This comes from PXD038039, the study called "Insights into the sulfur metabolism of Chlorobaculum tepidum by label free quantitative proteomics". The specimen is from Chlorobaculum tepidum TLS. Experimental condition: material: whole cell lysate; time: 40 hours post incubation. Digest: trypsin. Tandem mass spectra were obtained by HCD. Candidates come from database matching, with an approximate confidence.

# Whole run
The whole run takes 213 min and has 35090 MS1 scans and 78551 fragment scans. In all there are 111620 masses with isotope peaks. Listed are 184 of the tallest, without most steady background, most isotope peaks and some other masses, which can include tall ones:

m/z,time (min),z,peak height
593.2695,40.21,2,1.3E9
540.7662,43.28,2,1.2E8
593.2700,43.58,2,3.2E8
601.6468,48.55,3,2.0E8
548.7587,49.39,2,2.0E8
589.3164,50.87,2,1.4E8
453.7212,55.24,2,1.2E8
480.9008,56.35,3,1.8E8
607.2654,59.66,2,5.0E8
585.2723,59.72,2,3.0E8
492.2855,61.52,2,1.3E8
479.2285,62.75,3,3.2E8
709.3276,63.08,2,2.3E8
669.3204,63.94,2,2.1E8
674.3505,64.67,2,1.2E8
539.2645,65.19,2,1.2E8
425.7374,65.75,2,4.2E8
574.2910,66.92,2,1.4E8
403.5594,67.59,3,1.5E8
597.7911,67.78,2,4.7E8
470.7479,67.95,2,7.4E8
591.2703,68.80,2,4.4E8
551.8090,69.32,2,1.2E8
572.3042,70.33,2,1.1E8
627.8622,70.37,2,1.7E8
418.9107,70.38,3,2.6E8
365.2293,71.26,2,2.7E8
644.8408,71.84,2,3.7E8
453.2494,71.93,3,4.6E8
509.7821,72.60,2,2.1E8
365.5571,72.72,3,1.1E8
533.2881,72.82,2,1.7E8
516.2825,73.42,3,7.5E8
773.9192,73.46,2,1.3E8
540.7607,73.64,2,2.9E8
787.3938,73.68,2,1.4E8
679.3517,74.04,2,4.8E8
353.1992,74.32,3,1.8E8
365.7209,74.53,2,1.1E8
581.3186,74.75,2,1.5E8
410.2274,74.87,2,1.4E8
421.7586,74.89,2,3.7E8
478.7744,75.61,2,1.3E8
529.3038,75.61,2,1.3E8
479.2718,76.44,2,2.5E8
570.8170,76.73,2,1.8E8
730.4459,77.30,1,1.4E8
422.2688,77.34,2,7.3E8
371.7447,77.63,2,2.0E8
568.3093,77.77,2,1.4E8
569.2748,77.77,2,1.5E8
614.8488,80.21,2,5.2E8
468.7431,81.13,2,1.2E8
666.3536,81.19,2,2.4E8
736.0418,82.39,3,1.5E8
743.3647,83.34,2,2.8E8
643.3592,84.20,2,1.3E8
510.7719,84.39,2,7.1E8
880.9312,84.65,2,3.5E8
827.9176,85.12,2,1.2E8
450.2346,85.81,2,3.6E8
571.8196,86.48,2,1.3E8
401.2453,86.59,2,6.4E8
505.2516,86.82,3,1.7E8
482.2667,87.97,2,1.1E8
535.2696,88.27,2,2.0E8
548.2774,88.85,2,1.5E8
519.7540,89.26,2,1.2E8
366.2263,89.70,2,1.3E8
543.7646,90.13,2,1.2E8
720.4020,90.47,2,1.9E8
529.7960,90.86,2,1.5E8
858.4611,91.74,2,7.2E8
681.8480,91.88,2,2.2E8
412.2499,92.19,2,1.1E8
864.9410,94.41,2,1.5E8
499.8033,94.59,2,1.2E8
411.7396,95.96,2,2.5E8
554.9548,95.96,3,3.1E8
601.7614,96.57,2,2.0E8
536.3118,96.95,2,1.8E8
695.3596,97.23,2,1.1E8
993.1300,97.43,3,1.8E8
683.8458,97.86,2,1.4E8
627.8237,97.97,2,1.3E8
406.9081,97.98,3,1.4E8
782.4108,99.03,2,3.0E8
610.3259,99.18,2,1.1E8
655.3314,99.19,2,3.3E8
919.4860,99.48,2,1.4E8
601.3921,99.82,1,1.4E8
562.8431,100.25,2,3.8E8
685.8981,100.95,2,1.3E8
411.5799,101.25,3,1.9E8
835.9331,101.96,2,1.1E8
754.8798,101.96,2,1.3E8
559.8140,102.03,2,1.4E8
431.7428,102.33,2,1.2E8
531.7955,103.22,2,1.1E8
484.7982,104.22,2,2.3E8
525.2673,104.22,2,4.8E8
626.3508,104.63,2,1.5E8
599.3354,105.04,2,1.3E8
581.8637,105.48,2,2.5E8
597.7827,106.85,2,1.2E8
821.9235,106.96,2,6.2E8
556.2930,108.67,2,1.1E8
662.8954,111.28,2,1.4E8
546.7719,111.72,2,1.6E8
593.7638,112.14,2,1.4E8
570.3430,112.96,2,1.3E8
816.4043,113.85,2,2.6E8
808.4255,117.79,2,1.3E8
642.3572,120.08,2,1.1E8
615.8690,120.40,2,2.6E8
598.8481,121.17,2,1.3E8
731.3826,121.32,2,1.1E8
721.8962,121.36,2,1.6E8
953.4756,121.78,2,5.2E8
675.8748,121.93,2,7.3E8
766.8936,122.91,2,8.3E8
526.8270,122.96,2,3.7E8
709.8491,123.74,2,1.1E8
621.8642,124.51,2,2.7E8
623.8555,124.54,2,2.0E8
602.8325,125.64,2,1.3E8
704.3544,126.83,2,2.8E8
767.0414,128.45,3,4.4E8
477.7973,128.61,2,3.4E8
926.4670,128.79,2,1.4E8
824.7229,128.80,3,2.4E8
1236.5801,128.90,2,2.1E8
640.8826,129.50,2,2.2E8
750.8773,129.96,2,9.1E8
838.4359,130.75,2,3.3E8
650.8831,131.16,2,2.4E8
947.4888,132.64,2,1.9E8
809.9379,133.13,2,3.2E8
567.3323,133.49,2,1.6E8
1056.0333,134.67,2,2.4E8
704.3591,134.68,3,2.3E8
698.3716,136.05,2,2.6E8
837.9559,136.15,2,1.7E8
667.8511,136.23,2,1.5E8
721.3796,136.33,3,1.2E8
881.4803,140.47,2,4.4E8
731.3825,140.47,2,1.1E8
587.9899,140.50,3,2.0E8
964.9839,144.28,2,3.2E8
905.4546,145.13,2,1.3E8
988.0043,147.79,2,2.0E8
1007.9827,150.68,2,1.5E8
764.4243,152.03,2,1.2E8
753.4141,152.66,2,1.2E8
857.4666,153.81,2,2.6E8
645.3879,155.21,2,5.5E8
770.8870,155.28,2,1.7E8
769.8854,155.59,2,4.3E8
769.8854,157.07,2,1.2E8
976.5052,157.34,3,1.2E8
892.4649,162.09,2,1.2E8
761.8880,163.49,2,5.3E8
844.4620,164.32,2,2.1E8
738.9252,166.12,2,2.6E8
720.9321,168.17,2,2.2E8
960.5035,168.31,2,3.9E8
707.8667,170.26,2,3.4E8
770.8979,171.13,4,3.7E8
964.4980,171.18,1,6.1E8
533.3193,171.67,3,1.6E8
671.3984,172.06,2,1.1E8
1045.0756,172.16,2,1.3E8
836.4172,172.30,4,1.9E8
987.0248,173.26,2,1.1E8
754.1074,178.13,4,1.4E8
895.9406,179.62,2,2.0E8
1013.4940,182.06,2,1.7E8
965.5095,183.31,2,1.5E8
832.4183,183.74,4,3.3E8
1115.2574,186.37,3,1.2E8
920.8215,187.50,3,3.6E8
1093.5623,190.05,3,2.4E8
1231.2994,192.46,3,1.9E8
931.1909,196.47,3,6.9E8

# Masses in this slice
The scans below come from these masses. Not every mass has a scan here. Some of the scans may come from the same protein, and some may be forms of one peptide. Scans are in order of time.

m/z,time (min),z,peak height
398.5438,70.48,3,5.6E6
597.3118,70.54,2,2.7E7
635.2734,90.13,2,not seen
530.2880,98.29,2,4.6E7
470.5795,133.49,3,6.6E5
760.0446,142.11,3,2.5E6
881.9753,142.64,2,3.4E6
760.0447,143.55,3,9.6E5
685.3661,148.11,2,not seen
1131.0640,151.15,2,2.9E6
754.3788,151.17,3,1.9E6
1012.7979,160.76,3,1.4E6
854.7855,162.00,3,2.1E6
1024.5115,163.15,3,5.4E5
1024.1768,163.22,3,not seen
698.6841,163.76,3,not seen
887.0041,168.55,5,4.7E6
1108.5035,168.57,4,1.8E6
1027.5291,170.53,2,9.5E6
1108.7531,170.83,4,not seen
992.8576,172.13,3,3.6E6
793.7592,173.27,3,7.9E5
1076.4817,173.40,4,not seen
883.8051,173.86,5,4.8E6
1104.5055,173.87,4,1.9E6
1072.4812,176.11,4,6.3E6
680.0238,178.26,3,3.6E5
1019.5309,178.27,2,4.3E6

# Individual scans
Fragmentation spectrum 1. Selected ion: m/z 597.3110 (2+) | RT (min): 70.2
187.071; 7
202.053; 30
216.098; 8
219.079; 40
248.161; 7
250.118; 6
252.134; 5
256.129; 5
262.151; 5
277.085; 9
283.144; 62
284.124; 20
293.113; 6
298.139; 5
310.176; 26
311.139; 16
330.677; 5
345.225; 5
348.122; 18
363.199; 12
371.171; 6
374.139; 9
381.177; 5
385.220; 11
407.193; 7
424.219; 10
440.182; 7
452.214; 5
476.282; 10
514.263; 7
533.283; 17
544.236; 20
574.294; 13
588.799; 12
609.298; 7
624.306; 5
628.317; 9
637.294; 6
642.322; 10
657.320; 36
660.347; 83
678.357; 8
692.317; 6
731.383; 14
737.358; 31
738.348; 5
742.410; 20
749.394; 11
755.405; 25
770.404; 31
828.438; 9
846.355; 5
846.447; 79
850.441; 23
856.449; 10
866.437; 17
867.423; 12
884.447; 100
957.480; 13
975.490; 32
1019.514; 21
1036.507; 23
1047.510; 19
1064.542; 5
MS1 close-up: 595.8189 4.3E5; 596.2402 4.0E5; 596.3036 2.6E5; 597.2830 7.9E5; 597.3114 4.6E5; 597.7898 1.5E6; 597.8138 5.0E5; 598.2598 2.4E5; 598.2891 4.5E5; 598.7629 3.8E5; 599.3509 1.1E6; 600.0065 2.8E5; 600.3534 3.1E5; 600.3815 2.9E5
Ions assigned: 310.176 = y2 +YK, 424.219 = y3 +N, 544.236 = b4, 657.320 = b5 +L, 770.404 = b6 +L, 884.447 = b7 +N, 1047.510 = b8 +Y, 407.193 = y3-NH3, 866.437 = b7-H2O, 867.423 = b7-NH3, 742.410 = a6, 856.449 = a7, 1019.514 = a8, 588.799 = parent-NH3++
Proposed sequence: REEELLNYK
Match confidence: 99%
Other contenders: none found
From: DNA-directed RNA polymerase subunit alpha (rpoA, Q8KAJ8)
Probable co-eluting peptide: SAGELYNDAVR, charge 2, m/z 597.79; its peaks: 216.098 = b3, 345.225 = y3, 574.294 = y5, 737.358 = y6, 850.441 = y7, 1036.507 = y9

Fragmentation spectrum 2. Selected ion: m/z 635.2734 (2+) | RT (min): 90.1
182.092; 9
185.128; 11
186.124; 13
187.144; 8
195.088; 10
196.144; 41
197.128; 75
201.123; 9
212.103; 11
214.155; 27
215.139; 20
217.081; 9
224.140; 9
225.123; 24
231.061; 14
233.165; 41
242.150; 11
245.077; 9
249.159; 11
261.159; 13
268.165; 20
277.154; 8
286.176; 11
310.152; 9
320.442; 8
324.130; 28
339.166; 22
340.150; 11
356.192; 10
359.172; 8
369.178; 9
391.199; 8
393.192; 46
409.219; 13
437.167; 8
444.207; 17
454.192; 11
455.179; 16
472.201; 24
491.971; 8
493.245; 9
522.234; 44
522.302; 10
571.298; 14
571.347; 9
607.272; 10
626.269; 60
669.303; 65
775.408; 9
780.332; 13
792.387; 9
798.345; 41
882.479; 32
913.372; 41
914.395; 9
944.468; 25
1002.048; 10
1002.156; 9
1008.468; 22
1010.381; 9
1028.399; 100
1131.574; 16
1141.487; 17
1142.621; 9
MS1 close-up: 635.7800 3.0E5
Ions assigned: 393.192 = y3 +SMR, 522.234 = y4 +E, 669.303 = y5 +F, 798.345 = y6 +E, 913.372 = y7 +D, 1028.399 = y8 +D, 1141.487 = y9 +L, 242.150 = b2 +QL, 472.201 = b4 +DD, 780.332 = y6-H2O, 1010.381 = y8-H2O, 224.140 = b2-H2O, 225.123 = b2-NH3, 339.166 = b3-H2O, 340.150 = b3-NH3, 454.192 = b4-H2O, 455.179 = b4-NH3, 214.155 = a2, 444.207 = a4, 626.269 = parent-H2O++, 217.081 = internal ES, 231.061 = internal DD, 245.077 = internal DE
Proposed sequence: QLDDEFESMR
Match confidence: 99%
Other contenders: none found
From: DNA-directed RNA polymerase subunit alpha (rpoA, Q8KAJ8)

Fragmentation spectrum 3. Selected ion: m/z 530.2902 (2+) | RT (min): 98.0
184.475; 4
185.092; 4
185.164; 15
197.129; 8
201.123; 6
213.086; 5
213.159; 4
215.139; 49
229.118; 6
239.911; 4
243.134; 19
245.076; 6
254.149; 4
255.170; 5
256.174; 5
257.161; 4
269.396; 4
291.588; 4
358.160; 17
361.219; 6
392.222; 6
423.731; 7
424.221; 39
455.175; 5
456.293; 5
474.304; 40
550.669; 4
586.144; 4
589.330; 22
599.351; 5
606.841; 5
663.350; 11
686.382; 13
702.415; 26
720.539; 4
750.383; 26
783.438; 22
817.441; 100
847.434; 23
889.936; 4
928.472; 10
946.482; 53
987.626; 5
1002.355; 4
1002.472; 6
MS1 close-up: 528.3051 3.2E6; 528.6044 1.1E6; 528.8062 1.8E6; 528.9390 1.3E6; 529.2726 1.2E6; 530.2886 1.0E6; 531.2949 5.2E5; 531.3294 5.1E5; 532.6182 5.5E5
Ions assigned: 361.219 = y3 +SVR, 474.304 = y4 +L, 589.330 = y5 +D, 702.415 = y6 +L, 817.441 = y7 +D, 946.482 = y8 +E, 243.134 = b2 +IE, 358.160 = b3 +D, 257.161 = y2-NH3, 456.293 = y4-H2O, 928.472 = y8-H2O, 215.139 = a2, 201.123 = internal LS, 229.118 = internal DL, 245.076 = internal ED
Proposed sequence: IEDLDLSVR
Match confidence: 99%
Other contenders: none found
From: DNA-directed RNA polymerase subunit alpha (rpoA, Q8KAJ8)

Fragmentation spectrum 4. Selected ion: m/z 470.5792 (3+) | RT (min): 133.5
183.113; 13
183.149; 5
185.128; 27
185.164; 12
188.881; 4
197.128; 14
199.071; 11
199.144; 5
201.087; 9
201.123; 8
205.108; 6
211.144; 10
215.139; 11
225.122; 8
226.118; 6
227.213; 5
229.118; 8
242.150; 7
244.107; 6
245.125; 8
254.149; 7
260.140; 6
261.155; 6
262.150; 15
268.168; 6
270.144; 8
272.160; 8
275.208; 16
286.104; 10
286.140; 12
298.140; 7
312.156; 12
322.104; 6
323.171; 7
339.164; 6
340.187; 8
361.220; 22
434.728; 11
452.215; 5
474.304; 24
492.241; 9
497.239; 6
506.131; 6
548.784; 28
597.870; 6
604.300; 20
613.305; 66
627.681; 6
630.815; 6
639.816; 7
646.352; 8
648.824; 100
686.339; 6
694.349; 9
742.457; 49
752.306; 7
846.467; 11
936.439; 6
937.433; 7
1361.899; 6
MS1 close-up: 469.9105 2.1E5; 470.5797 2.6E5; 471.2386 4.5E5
Ions assigned: 262.150 = y2 +SR, 361.220 = y3 +V, 474.304 = y4 +L, 646.352 = y6 +GD, 846.467 = y8 +SL, 492.241 = y9++ +D[Cation:Na], 548.784 = y10++ +I, 613.305 = y11++ +E, 648.824 = y12++ +A, 185.128 = b2 +LA, 245.125 = y2-NH3, 604.300 = y11-H2O++, 639.816 = y12-H2O++, 183.113 = internal SL-H2O, 201.087 = internal AE, 201.123 = internal SL, 229.118 = internal DL, 286.140 = internal LGD
Proposed sequence: LAEIDSLGDLVSR plus a sodium ion in place of a proton (+21.982 Da), site not determined
Match confidence: 90%
Other contenders: none found
From: DNA-directed RNA polymerase subunit alpha (rpoA, Q8KAJ8)

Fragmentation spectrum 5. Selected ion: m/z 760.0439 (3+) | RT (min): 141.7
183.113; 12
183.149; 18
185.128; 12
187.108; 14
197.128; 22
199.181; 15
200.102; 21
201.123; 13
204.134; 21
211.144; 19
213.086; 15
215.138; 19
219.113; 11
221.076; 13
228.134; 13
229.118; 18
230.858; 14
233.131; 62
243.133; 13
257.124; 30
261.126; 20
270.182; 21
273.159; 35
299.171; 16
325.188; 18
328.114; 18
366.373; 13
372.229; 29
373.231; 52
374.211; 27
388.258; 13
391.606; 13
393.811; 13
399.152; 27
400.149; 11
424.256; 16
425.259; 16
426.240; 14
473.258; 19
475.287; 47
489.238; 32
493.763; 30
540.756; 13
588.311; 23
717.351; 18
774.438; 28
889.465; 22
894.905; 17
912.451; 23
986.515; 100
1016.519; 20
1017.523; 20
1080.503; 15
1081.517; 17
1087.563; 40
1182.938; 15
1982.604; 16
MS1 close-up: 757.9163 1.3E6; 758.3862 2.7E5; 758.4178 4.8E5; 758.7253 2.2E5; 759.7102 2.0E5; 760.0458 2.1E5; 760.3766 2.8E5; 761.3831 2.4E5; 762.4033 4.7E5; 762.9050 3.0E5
Ions assigned: 204.134 = y2 +GK, 388.258 = y4 +LA, 475.287 = y5 +S, 774.438 = y8 +DAI, 889.465 = y9 +D, 986.515 = y10 +P, 493.763 = y10++, 1087.563 = y11 +T, 261.126 = b2 +M[Oxidation]I, 374.211 = b3 +L, 489.238 = b4 +D, 588.311 = b5 +V, 717.351 = b6 +E, 187.108 = y2-NH3, 197.128 = b2-CH4SO, 233.131 = a2, 328.114 = internal PDD, 399.152 = internal PDDA
Proposed sequence: M[Oxidation]ILDVETDGSITPDDAISLAGK via the M+1 peak
Match confidence: 99%
Other contenders: none found
From: DNA-directed RNA polymerase subunit alpha (rpoA, Q8KAJ8)

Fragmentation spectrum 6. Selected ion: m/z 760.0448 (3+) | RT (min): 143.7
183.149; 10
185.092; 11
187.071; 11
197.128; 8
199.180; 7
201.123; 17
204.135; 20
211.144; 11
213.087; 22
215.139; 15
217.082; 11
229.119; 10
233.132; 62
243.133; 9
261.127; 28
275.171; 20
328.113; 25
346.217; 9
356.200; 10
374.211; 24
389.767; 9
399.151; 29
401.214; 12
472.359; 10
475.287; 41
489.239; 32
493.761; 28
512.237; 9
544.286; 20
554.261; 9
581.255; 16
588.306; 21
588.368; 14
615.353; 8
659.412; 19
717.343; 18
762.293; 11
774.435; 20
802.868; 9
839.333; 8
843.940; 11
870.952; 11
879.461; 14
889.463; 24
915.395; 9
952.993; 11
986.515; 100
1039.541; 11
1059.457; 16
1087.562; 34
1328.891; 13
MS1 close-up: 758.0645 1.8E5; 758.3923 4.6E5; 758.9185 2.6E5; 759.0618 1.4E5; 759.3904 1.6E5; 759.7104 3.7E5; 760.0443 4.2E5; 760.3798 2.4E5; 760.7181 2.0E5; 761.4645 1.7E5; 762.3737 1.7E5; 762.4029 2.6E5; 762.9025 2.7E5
Ions assigned: 204.135 = y2 +GK, 275.171 = y3 +A, 475.287 = y5 +SL, 588.368 = y6 +I, 659.412 = y7 +A, 774.435 = y8 +D, 889.463 = y9 +D, 986.515 = y10 +P, 493.761 = y10++, 1087.562 = y11 +T, 544.286 = y11++, 261.127 = b2 +M[Oxidation]I, 374.211 = b3 +L, 489.239 = b4 +D, 588.306 = b5 +V, 717.343 = b6 +E, 197.128 = b2-CH4SO, 356.200 = b3-H2O, 1059.457 = b10-H2O, 233.132 = a2, 346.217 = a3, 185.092 = internal PD-CO, 187.071 = internal DA, 201.123 = internal SI, 213.087 = internal PD, 215.139 = internal IT, 217.082 = internal TD, 229.119 = internal LD, 328.113 = internal PDD, 399.151 = internal PDDA, 512.237 = internal PDDAI
Proposed sequence: M[Oxidation]ILDVETDGSITPDDAISLAGK via the M+1 peak
Match confidence: 99%
Other contenders: none found
From: DNA-directed RNA polymerase subunit alpha (rpoA, Q8KAJ8)

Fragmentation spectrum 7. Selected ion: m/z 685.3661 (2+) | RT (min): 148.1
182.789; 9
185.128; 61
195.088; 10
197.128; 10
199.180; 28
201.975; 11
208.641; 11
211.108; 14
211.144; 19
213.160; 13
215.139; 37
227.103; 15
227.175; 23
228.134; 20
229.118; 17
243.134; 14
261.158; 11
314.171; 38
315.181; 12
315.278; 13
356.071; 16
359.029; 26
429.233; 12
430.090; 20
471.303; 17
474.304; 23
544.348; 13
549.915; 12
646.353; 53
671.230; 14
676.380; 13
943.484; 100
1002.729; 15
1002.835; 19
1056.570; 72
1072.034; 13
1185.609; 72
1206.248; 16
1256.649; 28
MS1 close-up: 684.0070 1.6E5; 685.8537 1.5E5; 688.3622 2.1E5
Relative to scan 4, this peptide measures about 40.00 Da lighter. Shared peaks include that scan's b2, y4 and y6.
Ions assigned: 474.304 = y4, 646.353 = y6 +GD, 943.484 = y9 +D[Dehydrated]SL, 1056.570 = y10 +I, 1185.609 = y11 +E, 1256.649 = y12 +A, 185.128 = b2 +LA, 314.171 = b3 +E, 211.108 = internal ID[Dehydrated], 213.160 = internal LV, 215.139 = internal EI-CO, 229.118 = internal DL, 243.134 = internal EI
Proposed sequence: LAEID[Dehydrated]SLGDLVSR
Match confidence: 55%
Other contenders: LAEIDS[Dehydrated]LGDLVSR (confidence 30%)
The site of the modification is ambiguous.
From: DNA-directed RNA polymerase subunit alpha (rpoA, Q8KAJ8)

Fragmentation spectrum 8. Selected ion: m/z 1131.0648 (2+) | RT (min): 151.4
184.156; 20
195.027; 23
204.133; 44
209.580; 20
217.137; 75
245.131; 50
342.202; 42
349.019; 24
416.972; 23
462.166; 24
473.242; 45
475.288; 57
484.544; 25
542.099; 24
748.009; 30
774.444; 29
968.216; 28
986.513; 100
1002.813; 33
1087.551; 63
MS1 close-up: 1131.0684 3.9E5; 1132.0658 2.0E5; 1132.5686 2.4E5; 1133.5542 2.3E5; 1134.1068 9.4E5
Ions assigned: 204.133 = y2 +GK, 475.288 = y5 +SLA, 986.513 = y10, 1087.551 = y11 +T, 245.131 = b2 +MI, 473.242 = b4 +LD, 217.137 = a2, 342.202 = internal ILD
Proposed sequence: MILDVETDGSITPDDAISLAGK
Match confidence: 90%
Other contenders: none found
From: DNA-directed RNA polymerase subunit alpha (rpoA, Q8KAJ8)

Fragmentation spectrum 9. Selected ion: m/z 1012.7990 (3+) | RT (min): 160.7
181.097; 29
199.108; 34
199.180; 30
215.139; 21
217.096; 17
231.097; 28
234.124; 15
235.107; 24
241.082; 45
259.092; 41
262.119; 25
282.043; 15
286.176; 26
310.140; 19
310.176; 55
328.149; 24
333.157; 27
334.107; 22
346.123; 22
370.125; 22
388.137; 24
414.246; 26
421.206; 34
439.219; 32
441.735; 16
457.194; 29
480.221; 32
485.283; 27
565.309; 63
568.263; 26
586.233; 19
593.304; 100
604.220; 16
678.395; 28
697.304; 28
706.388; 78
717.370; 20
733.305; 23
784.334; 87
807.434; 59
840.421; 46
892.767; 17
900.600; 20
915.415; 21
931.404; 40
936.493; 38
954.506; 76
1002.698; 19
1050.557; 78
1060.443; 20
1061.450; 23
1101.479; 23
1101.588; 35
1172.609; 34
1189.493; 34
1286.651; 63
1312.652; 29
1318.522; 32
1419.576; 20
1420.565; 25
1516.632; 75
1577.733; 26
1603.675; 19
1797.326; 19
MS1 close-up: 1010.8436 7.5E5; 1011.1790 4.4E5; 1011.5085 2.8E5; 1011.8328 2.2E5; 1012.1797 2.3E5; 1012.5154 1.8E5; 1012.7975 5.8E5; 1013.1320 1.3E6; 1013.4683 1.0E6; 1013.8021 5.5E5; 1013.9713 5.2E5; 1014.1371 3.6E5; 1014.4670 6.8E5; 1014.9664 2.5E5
Ions assigned: 310.176 = y2 +YK, 439.219 = y3 +E, 568.263 = y4 +E, 697.304 = y5 +E, 784.334 = y6 +S, 931.404 = y7 +F, 1060.443 = y8 +E, 1189.493 = y9 +E, 1318.522 = y10 +E, 1419.576 = y11 +T, 1516.632 = y12 +P, 1603.675 = y13 +S, 593.304 = b5, 706.388 = b6 +I, 807.434 = b7 +T, 954.506 = b8 +F, 1172.609 = b10 +FA, 1286.651 = b11 +N, 717.370 = b12++ +F, 421.206 = y3-H2O, 936.493 = b8-H2O, 199.180 = a2, 565.309 = a5, 678.395 = a6, 181.097 = internal PT-H2O, 199.108 = internal PT, 215.139 = internal IT, 217.096 = internal FS-H2O, 231.097 = internal TE, 234.124 = internal NF-CO, 235.107 = internal FS, 241.082 = internal EE-H2O, 259.092 = internal EE, 262.119 = internal NF, 310.140 = internal PTE-H2O, 328.149 = internal PTE, 333.157 = internal FAN, 346.123 = internal SEE, 370.125 = internal EEE-H2O, 388.137 = internal EEE, 457.194 = internal PTEE, 480.221 = internal INDH, 586.233 = internal PTEEE, 733.305 = internal PTEEEF, 1061.450 = y8 M+1
Proposed sequence: IINDHITFFANFSPTEEEFSEEEYK
Match confidence: 99%
Other contenders: none found
From: DNA-directed RNA polymerase subunit alpha (rpoA, Q8KAJ8)

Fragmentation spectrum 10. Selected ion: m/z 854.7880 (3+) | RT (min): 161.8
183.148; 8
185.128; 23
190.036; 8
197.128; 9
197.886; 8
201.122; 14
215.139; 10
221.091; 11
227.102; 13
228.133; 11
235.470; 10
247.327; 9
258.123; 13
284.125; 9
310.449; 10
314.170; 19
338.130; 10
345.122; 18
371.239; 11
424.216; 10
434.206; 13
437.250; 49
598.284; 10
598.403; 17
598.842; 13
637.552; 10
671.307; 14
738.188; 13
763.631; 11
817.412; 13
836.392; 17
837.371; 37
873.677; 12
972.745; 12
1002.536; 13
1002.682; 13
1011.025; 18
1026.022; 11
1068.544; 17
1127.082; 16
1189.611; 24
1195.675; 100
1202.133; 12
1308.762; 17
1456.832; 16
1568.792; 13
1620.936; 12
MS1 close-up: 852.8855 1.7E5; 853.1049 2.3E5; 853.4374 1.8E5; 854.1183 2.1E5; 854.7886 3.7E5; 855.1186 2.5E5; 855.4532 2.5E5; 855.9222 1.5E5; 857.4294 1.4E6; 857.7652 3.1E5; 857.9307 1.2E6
Relative to scan 4, this peptide measures about 1152.63 Da heavier. Shared peaks include that scan's b2. Shifted by that mass, divided by the ion's charge: that scan's y9++ to 1068.544 (y18++ here), y11++ to 1189.611 (y20++ here).
Ions assigned: 424.216 = y3 +NYK, 1011.025 = y17++, 1068.544 = y18++ +D, 1189.611 = y20++ +EI, 185.128 = b2 +LA, 314.170 = b3 +E, 1127.082 = b20++
Proposed sequence: LAEIDSLGDLVSRREEELLNYK
Match confidence: 90%
Other contenders: none found
From: DNA-directed RNA polymerase subunit alpha (rpoA, Q8KAJ8)

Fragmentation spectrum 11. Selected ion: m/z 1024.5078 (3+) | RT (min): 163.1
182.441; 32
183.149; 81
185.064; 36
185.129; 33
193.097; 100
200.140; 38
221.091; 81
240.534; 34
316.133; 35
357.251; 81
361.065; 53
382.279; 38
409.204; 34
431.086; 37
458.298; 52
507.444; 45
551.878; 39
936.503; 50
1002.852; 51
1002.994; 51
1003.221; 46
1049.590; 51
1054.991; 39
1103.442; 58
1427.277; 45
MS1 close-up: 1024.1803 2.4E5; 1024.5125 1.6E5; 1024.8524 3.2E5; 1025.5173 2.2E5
Ions assigned: 357.251 = y3 +PIK, 458.298 = y4 +T, 936.503 = y8, 1049.590 = y9 +I, 221.091 = b2 +GY, 193.097 = a2
Proposed sequence: GYVPAEEN[Deamidated]RSDGM[Oxidation]PIGFIAIDSIYTPIK via the M+1 peak
Match confidence: 55%
Other contenders: none found
From: DNA-directed RNA polymerase subunit alpha (rpoA, Q8KAJ8), if the peptide is right

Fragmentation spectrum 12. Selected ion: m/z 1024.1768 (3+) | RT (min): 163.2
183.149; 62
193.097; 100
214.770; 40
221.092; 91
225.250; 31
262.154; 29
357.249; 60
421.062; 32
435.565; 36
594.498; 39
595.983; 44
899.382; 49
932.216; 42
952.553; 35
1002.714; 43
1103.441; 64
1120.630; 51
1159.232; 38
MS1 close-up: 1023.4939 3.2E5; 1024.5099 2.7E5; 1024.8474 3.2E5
Ions assigned: 357.249 = y3 +PIK, 1120.630 = y10, 221.092 = b2 +GY, 193.097 = a2
Proposed sequence: GYVPAEENRSDGM[Oxidation]PIGFIAIDSIYTPIK via the M+1 peak
Match confidence: 35%
Other contenders: GYVPAEEN[Deamidated]RSDGM[Oxidation]PIGFIAIDSIYTPIK (confidence 20%)
Deamidation and a 13C precursor both add about 1 Da.
From: DNA-directed RNA polymerase subunit alpha (rpoA, Q8KAJ8), if the peptide is right

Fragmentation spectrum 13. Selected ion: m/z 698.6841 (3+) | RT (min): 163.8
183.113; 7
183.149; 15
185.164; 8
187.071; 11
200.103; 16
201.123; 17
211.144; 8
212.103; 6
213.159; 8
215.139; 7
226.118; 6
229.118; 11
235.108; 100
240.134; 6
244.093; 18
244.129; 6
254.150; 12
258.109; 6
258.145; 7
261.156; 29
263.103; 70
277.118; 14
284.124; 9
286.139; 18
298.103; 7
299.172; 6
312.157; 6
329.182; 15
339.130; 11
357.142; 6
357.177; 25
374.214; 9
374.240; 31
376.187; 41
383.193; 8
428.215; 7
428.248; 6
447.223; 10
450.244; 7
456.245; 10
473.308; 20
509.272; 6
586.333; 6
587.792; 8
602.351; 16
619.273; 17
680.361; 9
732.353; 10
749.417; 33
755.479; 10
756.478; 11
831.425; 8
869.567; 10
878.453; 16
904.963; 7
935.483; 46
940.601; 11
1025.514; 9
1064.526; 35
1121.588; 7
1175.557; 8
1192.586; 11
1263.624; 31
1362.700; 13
Ions assigned: 261.156 = y2 +NK, 374.240 = y3 +L, 473.308 = y4 +V, 602.351 = y5 +E, 749.417 = y6 +F, 935.483 = y8 +GE, 1064.526 = y9 +E, 1192.586 = y10 +Q, 1263.624 = y11 +A, 1362.700 = y12 +V, 263.103 = b2 +DF, 376.187 = b3 +L, 447.223 = b4 +A, 619.273 = b6 +GD, 732.353 = b7 +I, 831.425 = b8 +V, 244.129 = y2-NH3, 1175.557 = y10-NH3, 587.792 = y10-H2O++, 235.108 = a2, 185.164 = internal IV-CO, 187.071 = internal EG, 200.103 = internal AQ, 201.123 = internal DI-CO, 213.159 = internal IV, 229.118 = internal DI, 244.093 = internal AGD, 258.109 = internal QE, 277.118 = internal EF, 286.139 = internal GDI, 299.172 = internal VAQ, 357.177 = internal LAGD, 428.215 = internal VAQE, 456.245 = internal EVLN
Proposed sequence: DFLAGDIVAQEGEFEVLNK
Match confidence: 99%
Other contenders: none found
From: DNA-directed RNA polymerase subunit alpha (rpoA, Q8KAJ8)

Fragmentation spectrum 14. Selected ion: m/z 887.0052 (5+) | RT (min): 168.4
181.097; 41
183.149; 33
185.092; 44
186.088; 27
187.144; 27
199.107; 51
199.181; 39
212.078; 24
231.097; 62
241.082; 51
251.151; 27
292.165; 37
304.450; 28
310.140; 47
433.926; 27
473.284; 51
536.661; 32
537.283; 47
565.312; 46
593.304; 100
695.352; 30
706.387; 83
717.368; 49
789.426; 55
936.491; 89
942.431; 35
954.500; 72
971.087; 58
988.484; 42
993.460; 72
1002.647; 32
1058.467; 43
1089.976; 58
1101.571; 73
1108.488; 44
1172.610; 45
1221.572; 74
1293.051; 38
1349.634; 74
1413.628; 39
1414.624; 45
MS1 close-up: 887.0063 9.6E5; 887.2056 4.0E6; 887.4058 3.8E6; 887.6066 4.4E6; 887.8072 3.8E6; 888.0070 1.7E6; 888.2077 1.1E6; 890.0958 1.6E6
Compared with scan 9, this peptide measures about 1394.61 Da heavier. The peaks in common include that scan's b5, b6, b8, b10 and b12++.
Ions assigned: 537.283 = y4, 942.431 = y7 +EFE, 1413.628 = y11, 1089.976 = y17++, 971.087 = y23+++, 593.304 = b5, 706.387 = b6 +I, 954.500 = b8 +TF, 1101.571 = b9 +F, 1172.610 = b10 +A, 717.368 = b12++ +NF, 473.284 = y4-CH4SO, 993.460 = y8-CH4SO, 1108.488 = y9-CH4SO, 1221.572 = y10-CH4SO, 1349.634 = y11-CH4SO, 789.426 = b7-H2O, 936.491 = b8-H2O, 199.181 = a2, 565.312 = a5, 181.097 = internal PT-H2O, 185.092 = internal SP, 186.088 = internal AN, 199.107 = internal PT, 231.097 = internal TE, 251.151 = internal HI, 292.165 = internal YK, 1414.624 = y11 M+1
Proposed sequence: IINDHITFFANFSPTEEEFSEEEYKQLDDEFESM[Oxidation]RK
Match confidence: 90%
Other contenders: none found
From: DNA-directed RNA polymerase subunit alpha (rpoA, Q8KAJ8)

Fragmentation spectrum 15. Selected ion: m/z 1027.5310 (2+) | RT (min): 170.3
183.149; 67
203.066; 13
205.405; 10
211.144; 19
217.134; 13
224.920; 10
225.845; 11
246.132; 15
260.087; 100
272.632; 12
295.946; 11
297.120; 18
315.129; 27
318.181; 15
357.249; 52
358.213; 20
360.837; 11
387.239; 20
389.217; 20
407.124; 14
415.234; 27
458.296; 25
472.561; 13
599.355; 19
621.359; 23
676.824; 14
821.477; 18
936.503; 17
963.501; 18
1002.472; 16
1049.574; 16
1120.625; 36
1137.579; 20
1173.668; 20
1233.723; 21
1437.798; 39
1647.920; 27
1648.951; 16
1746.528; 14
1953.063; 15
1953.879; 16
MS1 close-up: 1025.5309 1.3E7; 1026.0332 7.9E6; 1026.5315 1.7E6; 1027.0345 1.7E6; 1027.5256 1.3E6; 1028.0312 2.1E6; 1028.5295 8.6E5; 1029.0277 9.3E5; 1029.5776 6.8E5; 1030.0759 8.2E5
Ions assigned: 357.249 = y3 +PIK, 458.296 = y4 +T, 621.359 = y5 +Y, 821.477 = y7 +SI, 936.503 = y8 +D, 1120.625 = y10 +AI, 1437.798 = y13 +GFI, 1647.920 = y15 +PI, 203.066 = b2 +SD, 260.087 = b3 +G, 407.124 = b4 +M[Oxidation], 183.149 = internal PI-CO, 211.144 = internal PI, 318.181 = internal IGF, 389.217 = internal GFIA, 415.234 = internal PIGF, 599.355 = internal PIGFIA
Proposed sequence: SDGM[Oxidation]PIGFIAIDSIYTPIK
Match confidence: 99%
Other contenders: none found
From: DNA-directed RNA polymerase subunit alpha (rpoA, Q8KAJ8)

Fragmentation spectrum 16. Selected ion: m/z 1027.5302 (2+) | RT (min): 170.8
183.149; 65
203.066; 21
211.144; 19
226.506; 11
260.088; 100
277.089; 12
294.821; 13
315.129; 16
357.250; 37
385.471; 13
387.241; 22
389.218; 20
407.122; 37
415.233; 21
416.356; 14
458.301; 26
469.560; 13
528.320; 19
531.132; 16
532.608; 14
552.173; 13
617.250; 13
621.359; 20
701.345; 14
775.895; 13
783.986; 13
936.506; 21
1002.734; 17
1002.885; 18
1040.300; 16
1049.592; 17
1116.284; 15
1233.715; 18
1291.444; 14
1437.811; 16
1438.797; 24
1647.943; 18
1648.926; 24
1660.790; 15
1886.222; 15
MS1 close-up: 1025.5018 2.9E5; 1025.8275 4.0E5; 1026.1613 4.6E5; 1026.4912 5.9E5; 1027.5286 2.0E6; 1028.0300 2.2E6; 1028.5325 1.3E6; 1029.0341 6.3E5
The same precursor as scan 15. Shared peaks include scan 15's b3, b4, y3, y4, y5, y8, y13 and y15.
Ions assigned: 357.250 = y3 +PIK, 458.301 = y4 +T, 621.359 = y5 +Y, 936.506 = y8 +DSI, 1049.592 = y9 +I, 1233.715 = y11 +IA, 1437.811 = y13 +GF, 1647.943 = y15 +PI, 203.066 = b2 +SD, 260.088 = b3 +G, 407.122 = b4 +M[Oxidation], 183.149 = internal PI-CO, 211.144 = internal PI, 389.218 = internal GFIA, 415.233 = internal PIGF, 528.320 = internal PIGFI
Proposed sequence: SDGM[Oxidation]PIGFIAIDSIYTPIK
Match confidence: 99%
Other contenders: none found
From: DNA-directed RNA polymerase subunit alpha (rpoA, Q8KAJ8)

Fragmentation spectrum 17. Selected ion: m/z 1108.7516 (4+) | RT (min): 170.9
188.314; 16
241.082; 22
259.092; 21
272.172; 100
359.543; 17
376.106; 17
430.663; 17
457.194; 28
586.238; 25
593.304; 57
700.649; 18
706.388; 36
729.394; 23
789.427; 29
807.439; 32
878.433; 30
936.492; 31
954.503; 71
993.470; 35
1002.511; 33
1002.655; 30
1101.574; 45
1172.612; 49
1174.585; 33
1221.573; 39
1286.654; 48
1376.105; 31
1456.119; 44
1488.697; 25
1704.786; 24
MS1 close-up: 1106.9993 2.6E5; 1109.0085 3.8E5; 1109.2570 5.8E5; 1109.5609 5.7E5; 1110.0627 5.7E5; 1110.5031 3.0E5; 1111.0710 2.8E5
Ions assigned: 1704.786 = y13, 1456.119 = y23++, 593.304 = b5, 706.388 = b6 +I, 807.439 = b7 +T, 954.503 = b8 +F, 1101.574 = b9 +F, 1172.612 = b10 +A, 1286.654 = b11 +N, 878.433 = y7-CH4SO, 1221.573 = y10-CH4SO, 789.427 = b7-H2O, 936.492 = b8-H2O, 241.082 = internal EE-H2O, 259.092 = internal EE, 457.194 = internal PTEE, 586.238 = internal PTEEE
Proposed sequence: IINDHITFFANFSPTEEEFSEEEYKQLDDEFESM[Oxidation]RK via the M+1 peak
Match confidence: 85%
Other contenders: none found
From: DNA-directed RNA polymerase subunit alpha (rpoA, Q8KAJ8)

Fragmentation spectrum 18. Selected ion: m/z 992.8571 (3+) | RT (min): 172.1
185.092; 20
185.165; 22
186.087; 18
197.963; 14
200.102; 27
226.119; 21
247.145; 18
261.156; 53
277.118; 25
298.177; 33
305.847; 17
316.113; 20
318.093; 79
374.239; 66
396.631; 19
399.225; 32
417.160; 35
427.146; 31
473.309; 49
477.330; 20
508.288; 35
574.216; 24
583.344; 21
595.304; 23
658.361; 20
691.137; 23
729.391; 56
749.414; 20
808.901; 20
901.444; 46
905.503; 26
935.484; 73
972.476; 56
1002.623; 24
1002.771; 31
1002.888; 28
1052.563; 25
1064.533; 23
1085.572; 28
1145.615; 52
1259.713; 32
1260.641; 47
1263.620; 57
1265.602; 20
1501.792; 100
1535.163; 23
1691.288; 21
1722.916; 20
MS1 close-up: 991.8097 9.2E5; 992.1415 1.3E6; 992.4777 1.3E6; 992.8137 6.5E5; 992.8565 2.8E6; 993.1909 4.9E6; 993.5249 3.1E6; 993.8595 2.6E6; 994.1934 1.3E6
Relative to scan 13, the neutral mass is about 882.52 Da heavier. Recurring here: that scan's y2, y3, y4, y6, y8, y9 and y11. Shifted by that mass: that scan's b2 to 1145.615 (b11 here), b6 to 1501.792 (b15 here).
Ions assigned: 261.156 = y2 +NK, 374.239 = y3 +L, 473.309 = y4 +V, 749.414 = y6 +FE, 935.484 = y8 +GE, 1064.533 = y9 +E, 1263.620 = y11 +AQ, 1145.615 = b11, 1501.792 = b15, 729.391 = y13-H2O++, 185.092 = b2-H2O, 298.177 = b3-H2O, 399.225 = b4-H2O, 583.344 = b6-H2O, 200.102 = internal AQ, 226.119 = internal AGP, 277.118 = internal EF, 316.113 = internal EGE
Proposed sequence: TTLTLAGPKDFLAGDIVAQEGEFEVLNK
Match confidence: 90%
Other contenders: none found
From: DNA-directed RNA polymerase subunit alpha (rpoA, Q8KAJ8)
Probable co-eluting peptide: SDDVFVWQVGAGVGAEVAHNTTLDLGYR, charge 3, m/z 992.82; its peaks: 318.093 = b3, 417.160 = b4, 508.288 = y4, 1260.641 = y11

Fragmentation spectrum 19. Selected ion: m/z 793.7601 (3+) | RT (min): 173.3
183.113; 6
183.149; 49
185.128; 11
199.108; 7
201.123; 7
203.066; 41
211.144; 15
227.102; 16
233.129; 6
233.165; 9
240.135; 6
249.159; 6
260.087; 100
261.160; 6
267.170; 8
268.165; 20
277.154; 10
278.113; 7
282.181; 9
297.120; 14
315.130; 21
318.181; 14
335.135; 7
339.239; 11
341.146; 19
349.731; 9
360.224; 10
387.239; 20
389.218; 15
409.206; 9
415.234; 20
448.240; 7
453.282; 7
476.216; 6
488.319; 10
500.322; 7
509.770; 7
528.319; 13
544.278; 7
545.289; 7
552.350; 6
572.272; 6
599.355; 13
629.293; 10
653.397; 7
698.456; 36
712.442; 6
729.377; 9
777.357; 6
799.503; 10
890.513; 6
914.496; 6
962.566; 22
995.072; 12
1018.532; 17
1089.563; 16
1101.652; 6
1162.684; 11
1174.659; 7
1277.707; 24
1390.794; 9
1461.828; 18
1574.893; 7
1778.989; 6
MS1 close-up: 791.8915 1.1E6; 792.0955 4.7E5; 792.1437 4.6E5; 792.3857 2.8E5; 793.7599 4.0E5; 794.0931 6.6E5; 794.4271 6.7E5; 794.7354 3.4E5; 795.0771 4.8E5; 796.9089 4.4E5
Ions assigned: 360.224 = y3 +NVK, 488.319 = y4 +K, 698.456 = y6 +PI, 349.731 = y6++, 799.503 = y7 +T, 962.566 = y8 +Y, 1162.684 = y10 +SI, 1277.707 = y11 +D, 1390.794 = y12 +I, 1461.828 = y13 +A, 1778.989 = y16 +GFI, 995.072 = y18++ +PI, 203.066 = b2 +SD, 260.087 = b3 +G, 268.165 = internal PIG, 318.181 = internal IGF, 339.239 = internal PIK, 389.218 = internal GFIA, 415.234 = internal PIGF, 453.282 = internal PIKN, 528.319 = internal PIGFI, 552.350 = internal PIKNV, 599.355 = internal PIGFIA
Proposed sequence: SDGMPIGFIAIDSIYTPIKNVK
Match confidence: 99%
Other contenders: none found
From: DNA-directed RNA polymerase subunit alpha (rpoA, Q8KAJ8)

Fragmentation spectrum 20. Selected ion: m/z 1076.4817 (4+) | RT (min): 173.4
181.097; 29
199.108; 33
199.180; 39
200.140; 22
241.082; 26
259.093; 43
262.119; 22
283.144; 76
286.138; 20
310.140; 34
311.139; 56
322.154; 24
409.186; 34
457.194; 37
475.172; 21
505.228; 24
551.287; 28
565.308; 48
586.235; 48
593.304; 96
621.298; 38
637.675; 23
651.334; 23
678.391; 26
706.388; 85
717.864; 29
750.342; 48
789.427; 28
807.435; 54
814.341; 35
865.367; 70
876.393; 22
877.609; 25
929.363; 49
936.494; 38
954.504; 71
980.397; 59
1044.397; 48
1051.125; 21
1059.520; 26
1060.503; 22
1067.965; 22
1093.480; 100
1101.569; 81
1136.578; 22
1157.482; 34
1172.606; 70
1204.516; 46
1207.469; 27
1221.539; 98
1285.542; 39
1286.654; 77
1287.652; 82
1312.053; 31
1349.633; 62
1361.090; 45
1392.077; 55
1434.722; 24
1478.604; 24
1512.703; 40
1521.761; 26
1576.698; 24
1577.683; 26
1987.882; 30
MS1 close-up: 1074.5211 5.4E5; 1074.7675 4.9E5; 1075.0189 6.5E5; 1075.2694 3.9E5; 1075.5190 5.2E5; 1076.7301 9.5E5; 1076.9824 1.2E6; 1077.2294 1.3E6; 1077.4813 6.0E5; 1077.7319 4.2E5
Compared with scan 14, this peptide measures about 128.09 Da lighter. The peaks in common include that scan's b5, b6, b8, b9 and b10. Shifted by that mass: scan 14's y4 to 409.186 (y3 here), y7 to 814.341 (y6 here), y11 to 1285.542 (y10 here).
Ions assigned: 322.154 = y2 +M[Oxidation]R, 409.186 = y3 +S, 814.341 = y6 +EFE, 929.363 = y7 +D, 1044.397 = y8 +D, 1157.482 = y9 +L, 1285.542 = y10 +Q, 1576.698 = y12 +YK, 1392.077 = y22++, 593.304 = b5, 706.388 = b6 +I, 807.435 = b7 +T, 954.504 = b8 +F, 1101.569 = b9 +F, 551.287 = b9++, 1172.606 = b10 +A, 1286.654 = b11 +N, 621.298 = y5-CH4SO, 750.342 = y6-CH4SO, 865.367 = y7-CH4SO, 980.397 = y8-CH4SO, 1093.480 = y9-CH4SO, 1221.539 = y10-CH4SO, 1349.633 = y11-CH4SO, 1512.703 = y12-CH4SO, 789.427 = b7-H2O, 936.494 = b8-H2O, 199.180 = a2, 565.308 = a5, 678.391 = a6, 286.138 = internal SPT, 457.194 = internal PTEE, 586.235 = internal PTEEE, 1287.652 = b11 M+1
Proposed sequence: IINDHITFFANFSPTEEEFSEEEYKQLDDEFESM[Oxidation]R
Match confidence: 90%
Other contenders: none found
From: DNA-directed RNA polymerase subunit alpha (rpoA, Q8KAJ8)

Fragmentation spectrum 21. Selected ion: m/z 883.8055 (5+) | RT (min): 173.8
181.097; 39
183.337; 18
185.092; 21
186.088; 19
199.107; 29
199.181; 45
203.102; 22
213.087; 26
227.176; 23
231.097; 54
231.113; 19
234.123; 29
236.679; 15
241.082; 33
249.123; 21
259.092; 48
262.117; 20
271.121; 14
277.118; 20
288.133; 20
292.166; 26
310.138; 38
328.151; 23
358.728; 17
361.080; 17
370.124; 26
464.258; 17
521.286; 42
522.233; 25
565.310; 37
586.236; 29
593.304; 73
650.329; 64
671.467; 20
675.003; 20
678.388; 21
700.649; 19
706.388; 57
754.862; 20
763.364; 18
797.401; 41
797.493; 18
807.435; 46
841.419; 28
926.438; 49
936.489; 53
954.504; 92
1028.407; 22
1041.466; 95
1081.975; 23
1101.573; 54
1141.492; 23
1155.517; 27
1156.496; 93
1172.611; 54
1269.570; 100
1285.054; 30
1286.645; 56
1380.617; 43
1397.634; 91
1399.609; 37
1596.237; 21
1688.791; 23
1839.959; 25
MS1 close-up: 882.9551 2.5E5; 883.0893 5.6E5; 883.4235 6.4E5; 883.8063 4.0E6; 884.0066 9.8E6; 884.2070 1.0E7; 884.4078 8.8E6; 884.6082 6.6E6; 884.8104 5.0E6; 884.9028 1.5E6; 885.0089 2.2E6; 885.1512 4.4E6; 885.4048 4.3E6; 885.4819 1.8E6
Compared with scan 14, this peptide measures about 16.00 Da lighter. Recurring here: scan 14's b5, b6, b8, b9 and b10. Shifted by that mass, divided by the ion's charge: that scan's y4 to 521.286, y7 to 926.438, y11 to 1397.634, y17++ to 1081.975.
Ions assigned: 521.286 = y4, 650.329 = y5 +E, 797.401 = y6 +F, 926.438 = y7 +E, 1041.466 = y8 +D, 1156.496 = y9 +D, 1269.570 = y10 +L, 1397.634 = y11 +Q, 763.364 = y12++ +K, 1688.791 = y13 +Y, 1081.975 = y17++, 1155.517 = y18++ +F, 1399.609 = y22++, 227.176 = b2 +II, 593.304 = b5 +NDH, 706.388 = b6 +I, 807.435 = b7 +T, 954.504 = b8 +F, 1101.573 = b9 +F, 1172.611 = b10 +A, 1286.645 = b11 +N, 1380.617 = y11-NH3, 754.862 = y12-NH3++, 936.489 = b8-H2O, 199.181 = a2, 565.310 = a5, 181.097 = internal PT-H2O, 185.092 = internal SP, 186.088 = internal AN, 199.107 = internal PT, 203.102 = internal TE-CO, 213.087 = internal TE-H2O, 231.097 = internal TE, 231.113 = internal TF-H2O, 234.123 = internal NF-CO, 241.082 = internal EE-H2O, 249.123 = internal TF, 259.092 = internal EE, 262.117 = internal NF, 277.118 = internal EF, 292.166 = internal YK, 310.138 = internal PTE-H2O, 328.151 = internal PTE, 586.236 = internal PTEEE
Proposed sequence: IINDHITFFANFSPTEEEFSEEEYKQLDDEFESMRK
Match confidence: 99%
Other contenders: none found
From: DNA-directed RNA polymerase subunit alpha (rpoA, Q8KAJ8)

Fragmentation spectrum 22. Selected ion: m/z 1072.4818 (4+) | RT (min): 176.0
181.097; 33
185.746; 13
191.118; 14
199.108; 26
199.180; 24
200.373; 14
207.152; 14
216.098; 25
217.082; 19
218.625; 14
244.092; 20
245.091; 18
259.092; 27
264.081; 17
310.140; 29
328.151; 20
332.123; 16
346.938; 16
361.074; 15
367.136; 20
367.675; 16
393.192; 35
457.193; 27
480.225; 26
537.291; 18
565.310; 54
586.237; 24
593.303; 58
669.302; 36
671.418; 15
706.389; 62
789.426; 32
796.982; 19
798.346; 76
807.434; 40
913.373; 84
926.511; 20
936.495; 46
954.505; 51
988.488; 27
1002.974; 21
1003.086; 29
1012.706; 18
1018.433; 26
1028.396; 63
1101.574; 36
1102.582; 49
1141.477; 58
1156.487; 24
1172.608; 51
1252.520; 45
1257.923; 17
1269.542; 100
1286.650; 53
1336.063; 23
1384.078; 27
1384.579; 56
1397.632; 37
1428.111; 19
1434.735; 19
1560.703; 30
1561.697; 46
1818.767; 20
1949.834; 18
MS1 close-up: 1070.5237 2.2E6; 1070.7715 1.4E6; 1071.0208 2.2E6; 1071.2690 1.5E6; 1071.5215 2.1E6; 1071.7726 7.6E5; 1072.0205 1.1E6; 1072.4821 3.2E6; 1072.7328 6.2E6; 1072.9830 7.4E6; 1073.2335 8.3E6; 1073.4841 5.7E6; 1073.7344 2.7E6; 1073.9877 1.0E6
Against scan 20, the neutral mass is about 16.00 Da lighter. Shared peaks include scan 20's b5, b6, b7, b8, b9, b10 and b11. Moved by the same mass: scan 20's y3 to 393.192, y6 to 798.346, y7 to 913.373, y8 to 1028.396, y9 to 1141.477.
Ions assigned: 393.192 = y3 +SMR, 669.302 = y5 +FE, 798.346 = y6 +E, 913.373 = y7 +D, 457.193 = y7++, 1028.396 = y8 +D, 1141.477 = y9 +L, 1269.542 = y10 +Q, 1397.632 = y11 +K, 1560.703 = y12 +Y, 1818.767 = y14 +EE, 1384.078 = y22++, 593.303 = b5, 706.389 = b6 +I, 807.434 = b7 +T, 954.505 = b8 +F, 1101.574 = b9 +F, 1172.608 = b10 +A, 1286.650 = b11 +N, 1252.520 = y10-NH3, 789.426 = b7-H2O, 936.495 = b8-H2O, 199.180 = a2, 565.310 = a5, 926.511 = a8, 181.097 = internal PT-H2O, 199.108 = internal PT, 217.082 = internal SE, 259.092 = internal EE, 310.140 = internal PTE-H2O, 328.151 = internal PTE, 367.136 = internal NDH, 480.225 = internal FFAN, 586.237 = internal PTEEE, 1102.582 = b9 M+1, 1384.579 = y22++ M+1, 1561.697 = y12 M+1
Proposed sequence: IINDHITFFANFSPTEEEFSEEEYKQLDDEFESMR
Match confidence: 99%
Other contenders: none found
From: DNA-directed RNA polymerase subunit alpha (rpoA, Q8KAJ8)

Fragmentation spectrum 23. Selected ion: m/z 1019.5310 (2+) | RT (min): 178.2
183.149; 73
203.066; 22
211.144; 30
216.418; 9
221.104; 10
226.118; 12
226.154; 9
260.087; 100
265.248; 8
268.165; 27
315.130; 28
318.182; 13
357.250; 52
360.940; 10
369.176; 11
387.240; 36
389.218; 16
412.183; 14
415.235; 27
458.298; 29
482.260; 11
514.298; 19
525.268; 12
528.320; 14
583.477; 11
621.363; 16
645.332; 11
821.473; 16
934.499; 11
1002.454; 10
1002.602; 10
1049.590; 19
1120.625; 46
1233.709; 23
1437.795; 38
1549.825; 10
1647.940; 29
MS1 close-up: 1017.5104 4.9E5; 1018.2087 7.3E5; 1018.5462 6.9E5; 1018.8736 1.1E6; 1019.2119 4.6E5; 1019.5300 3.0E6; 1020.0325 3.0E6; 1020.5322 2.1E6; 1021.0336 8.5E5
Compared with scan 16, this peptide measures about 16.00 Da lighter. Recurring here: scan 16's b3, y3, y4, y5, y9, y11, y13 and y15.
Ions assigned: 357.250 = y3 +PIK, 458.298 = y4 +T, 621.363 = y5 +Y, 821.473 = y7 +SI, 1049.590 = y9 +ID, 1120.625 = y10 +A, 1233.709 = y11 +I, 1437.795 = y13 +GF, 1647.940 = y15 +PI, 203.066 = b2 +SD, 260.087 = b3 +G, 183.149 = internal PI-CO, 211.144 = internal PI, 268.165 = internal PIG, 318.182 = internal IGF, 389.218 = internal GFIA, 415.235 = internal PIGF, 528.320 = internal PIGFI
Proposed sequence: SDGMPIGFIAIDSIYTPIK
Match confidence: 99%
Other contenders: none found
From: DNA-directed RNA polymerase subunit alpha (rpoA, Q8KAJ8)

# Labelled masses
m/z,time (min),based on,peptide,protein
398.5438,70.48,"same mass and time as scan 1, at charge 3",REEELLNYK,rpoA
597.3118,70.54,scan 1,REEELLNYK,rpoA
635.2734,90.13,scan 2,QLDDEFESMR,rpoA
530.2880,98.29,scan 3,IEDLDLSVR,rpoA
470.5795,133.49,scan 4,"LAEIDSLGDLVSR plus a sodium ion in place of a proton (+21.982 Da), site not determined",rpoA
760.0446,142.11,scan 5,M[Oxidation]ILDVETDGSITPDDAISLAGK via the M+1 peak,rpoA
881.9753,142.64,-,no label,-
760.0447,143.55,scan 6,M[Oxidation]ILDVETDGSITPDDAISLAGK via the M+1 peak,rpoA
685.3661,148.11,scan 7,LAEID[Dehydrated]SLGDLVSR (site uncertain),rpoA
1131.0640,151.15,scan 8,MILDVETDGSITPDDAISLAGK,rpoA
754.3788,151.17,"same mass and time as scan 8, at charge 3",MILDVETDGSITPDDAISLAGK,rpoA
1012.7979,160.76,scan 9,IINDHITFFANFSPTEEEFSEEEYK,rpoA
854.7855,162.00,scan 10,LAEIDSLGDLVSRREEELLNYK,rpoA
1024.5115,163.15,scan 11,GYVPAEEN[Deamidated]RSDGM[Oxidation]PIGFIAIDSIYTPIK via the M+1 peak (uncertain),"rpoA, if the peptide is right"
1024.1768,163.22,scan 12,GYVPAEENRSDGM[Oxidation]PIGFIAIDSIYTPIK via the M+1 peak (only a guess),"rpoA, if the peptide is right"
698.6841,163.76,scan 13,DFLAGDIVAQEGEFEVLNK,rpoA
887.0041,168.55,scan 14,IINDHITFFANFSPTEEEFSEEEYKQLDDEFESM[Oxidation]RK,rpoA
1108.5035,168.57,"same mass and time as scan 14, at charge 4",IINDHITFFANFSPTEEEFSEEEYKQLDDEFESM[Oxidation]RK,rpoA
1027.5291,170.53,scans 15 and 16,SDGM[Oxidation]PIGFIAIDSIYTPIK,rpoA
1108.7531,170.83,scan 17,IINDHITFFANFSPTEEEFSEEEYKQLDDEFESM[Oxidation]RK via the M+1 peak,rpoA
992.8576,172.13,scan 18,TTLTLAGPKDFLAGDIVAQEGEFEVLNK,rpoA
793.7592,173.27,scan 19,SDGMPIGFIAIDSIYTPIKNVK,rpoA
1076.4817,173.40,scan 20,IINDHITFFANFSPTEEEFSEEEYKQLDDEFESM[Oxidation]R,rpoA
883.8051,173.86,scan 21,IINDHITFFANFSPTEEEFSEEEYKQLDDEFESMRK,rpoA
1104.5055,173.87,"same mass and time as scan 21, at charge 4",IINDHITFFANFSPTEEEFSEEEYKQLDDEFESMRK,rpoA
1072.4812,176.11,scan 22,IINDHITFFANFSPTEEEFSEEEYKQLDDEFESMR,rpoA
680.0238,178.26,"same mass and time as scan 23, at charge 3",SDGMPIGFIAIDSIYTPIK,rpoA
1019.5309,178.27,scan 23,SDGMPIGFIAIDSIYTPIK,rpoA

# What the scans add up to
- Scans 1, 2, 3, 4, 5, 6, 7, 8, 9, 10, 13, 14, 15, 16, 17, 18, 19, 20, 21, 22 and 23: 13 peptides of DNA-directed RNA polymerase subunit alpha (rpoA, Q8KAJ8). These scans cover residues 99-126, 159-180, 197-254, 260-268 and 275-296 of its 328 residues. Scans 11 and 12 may belong here too.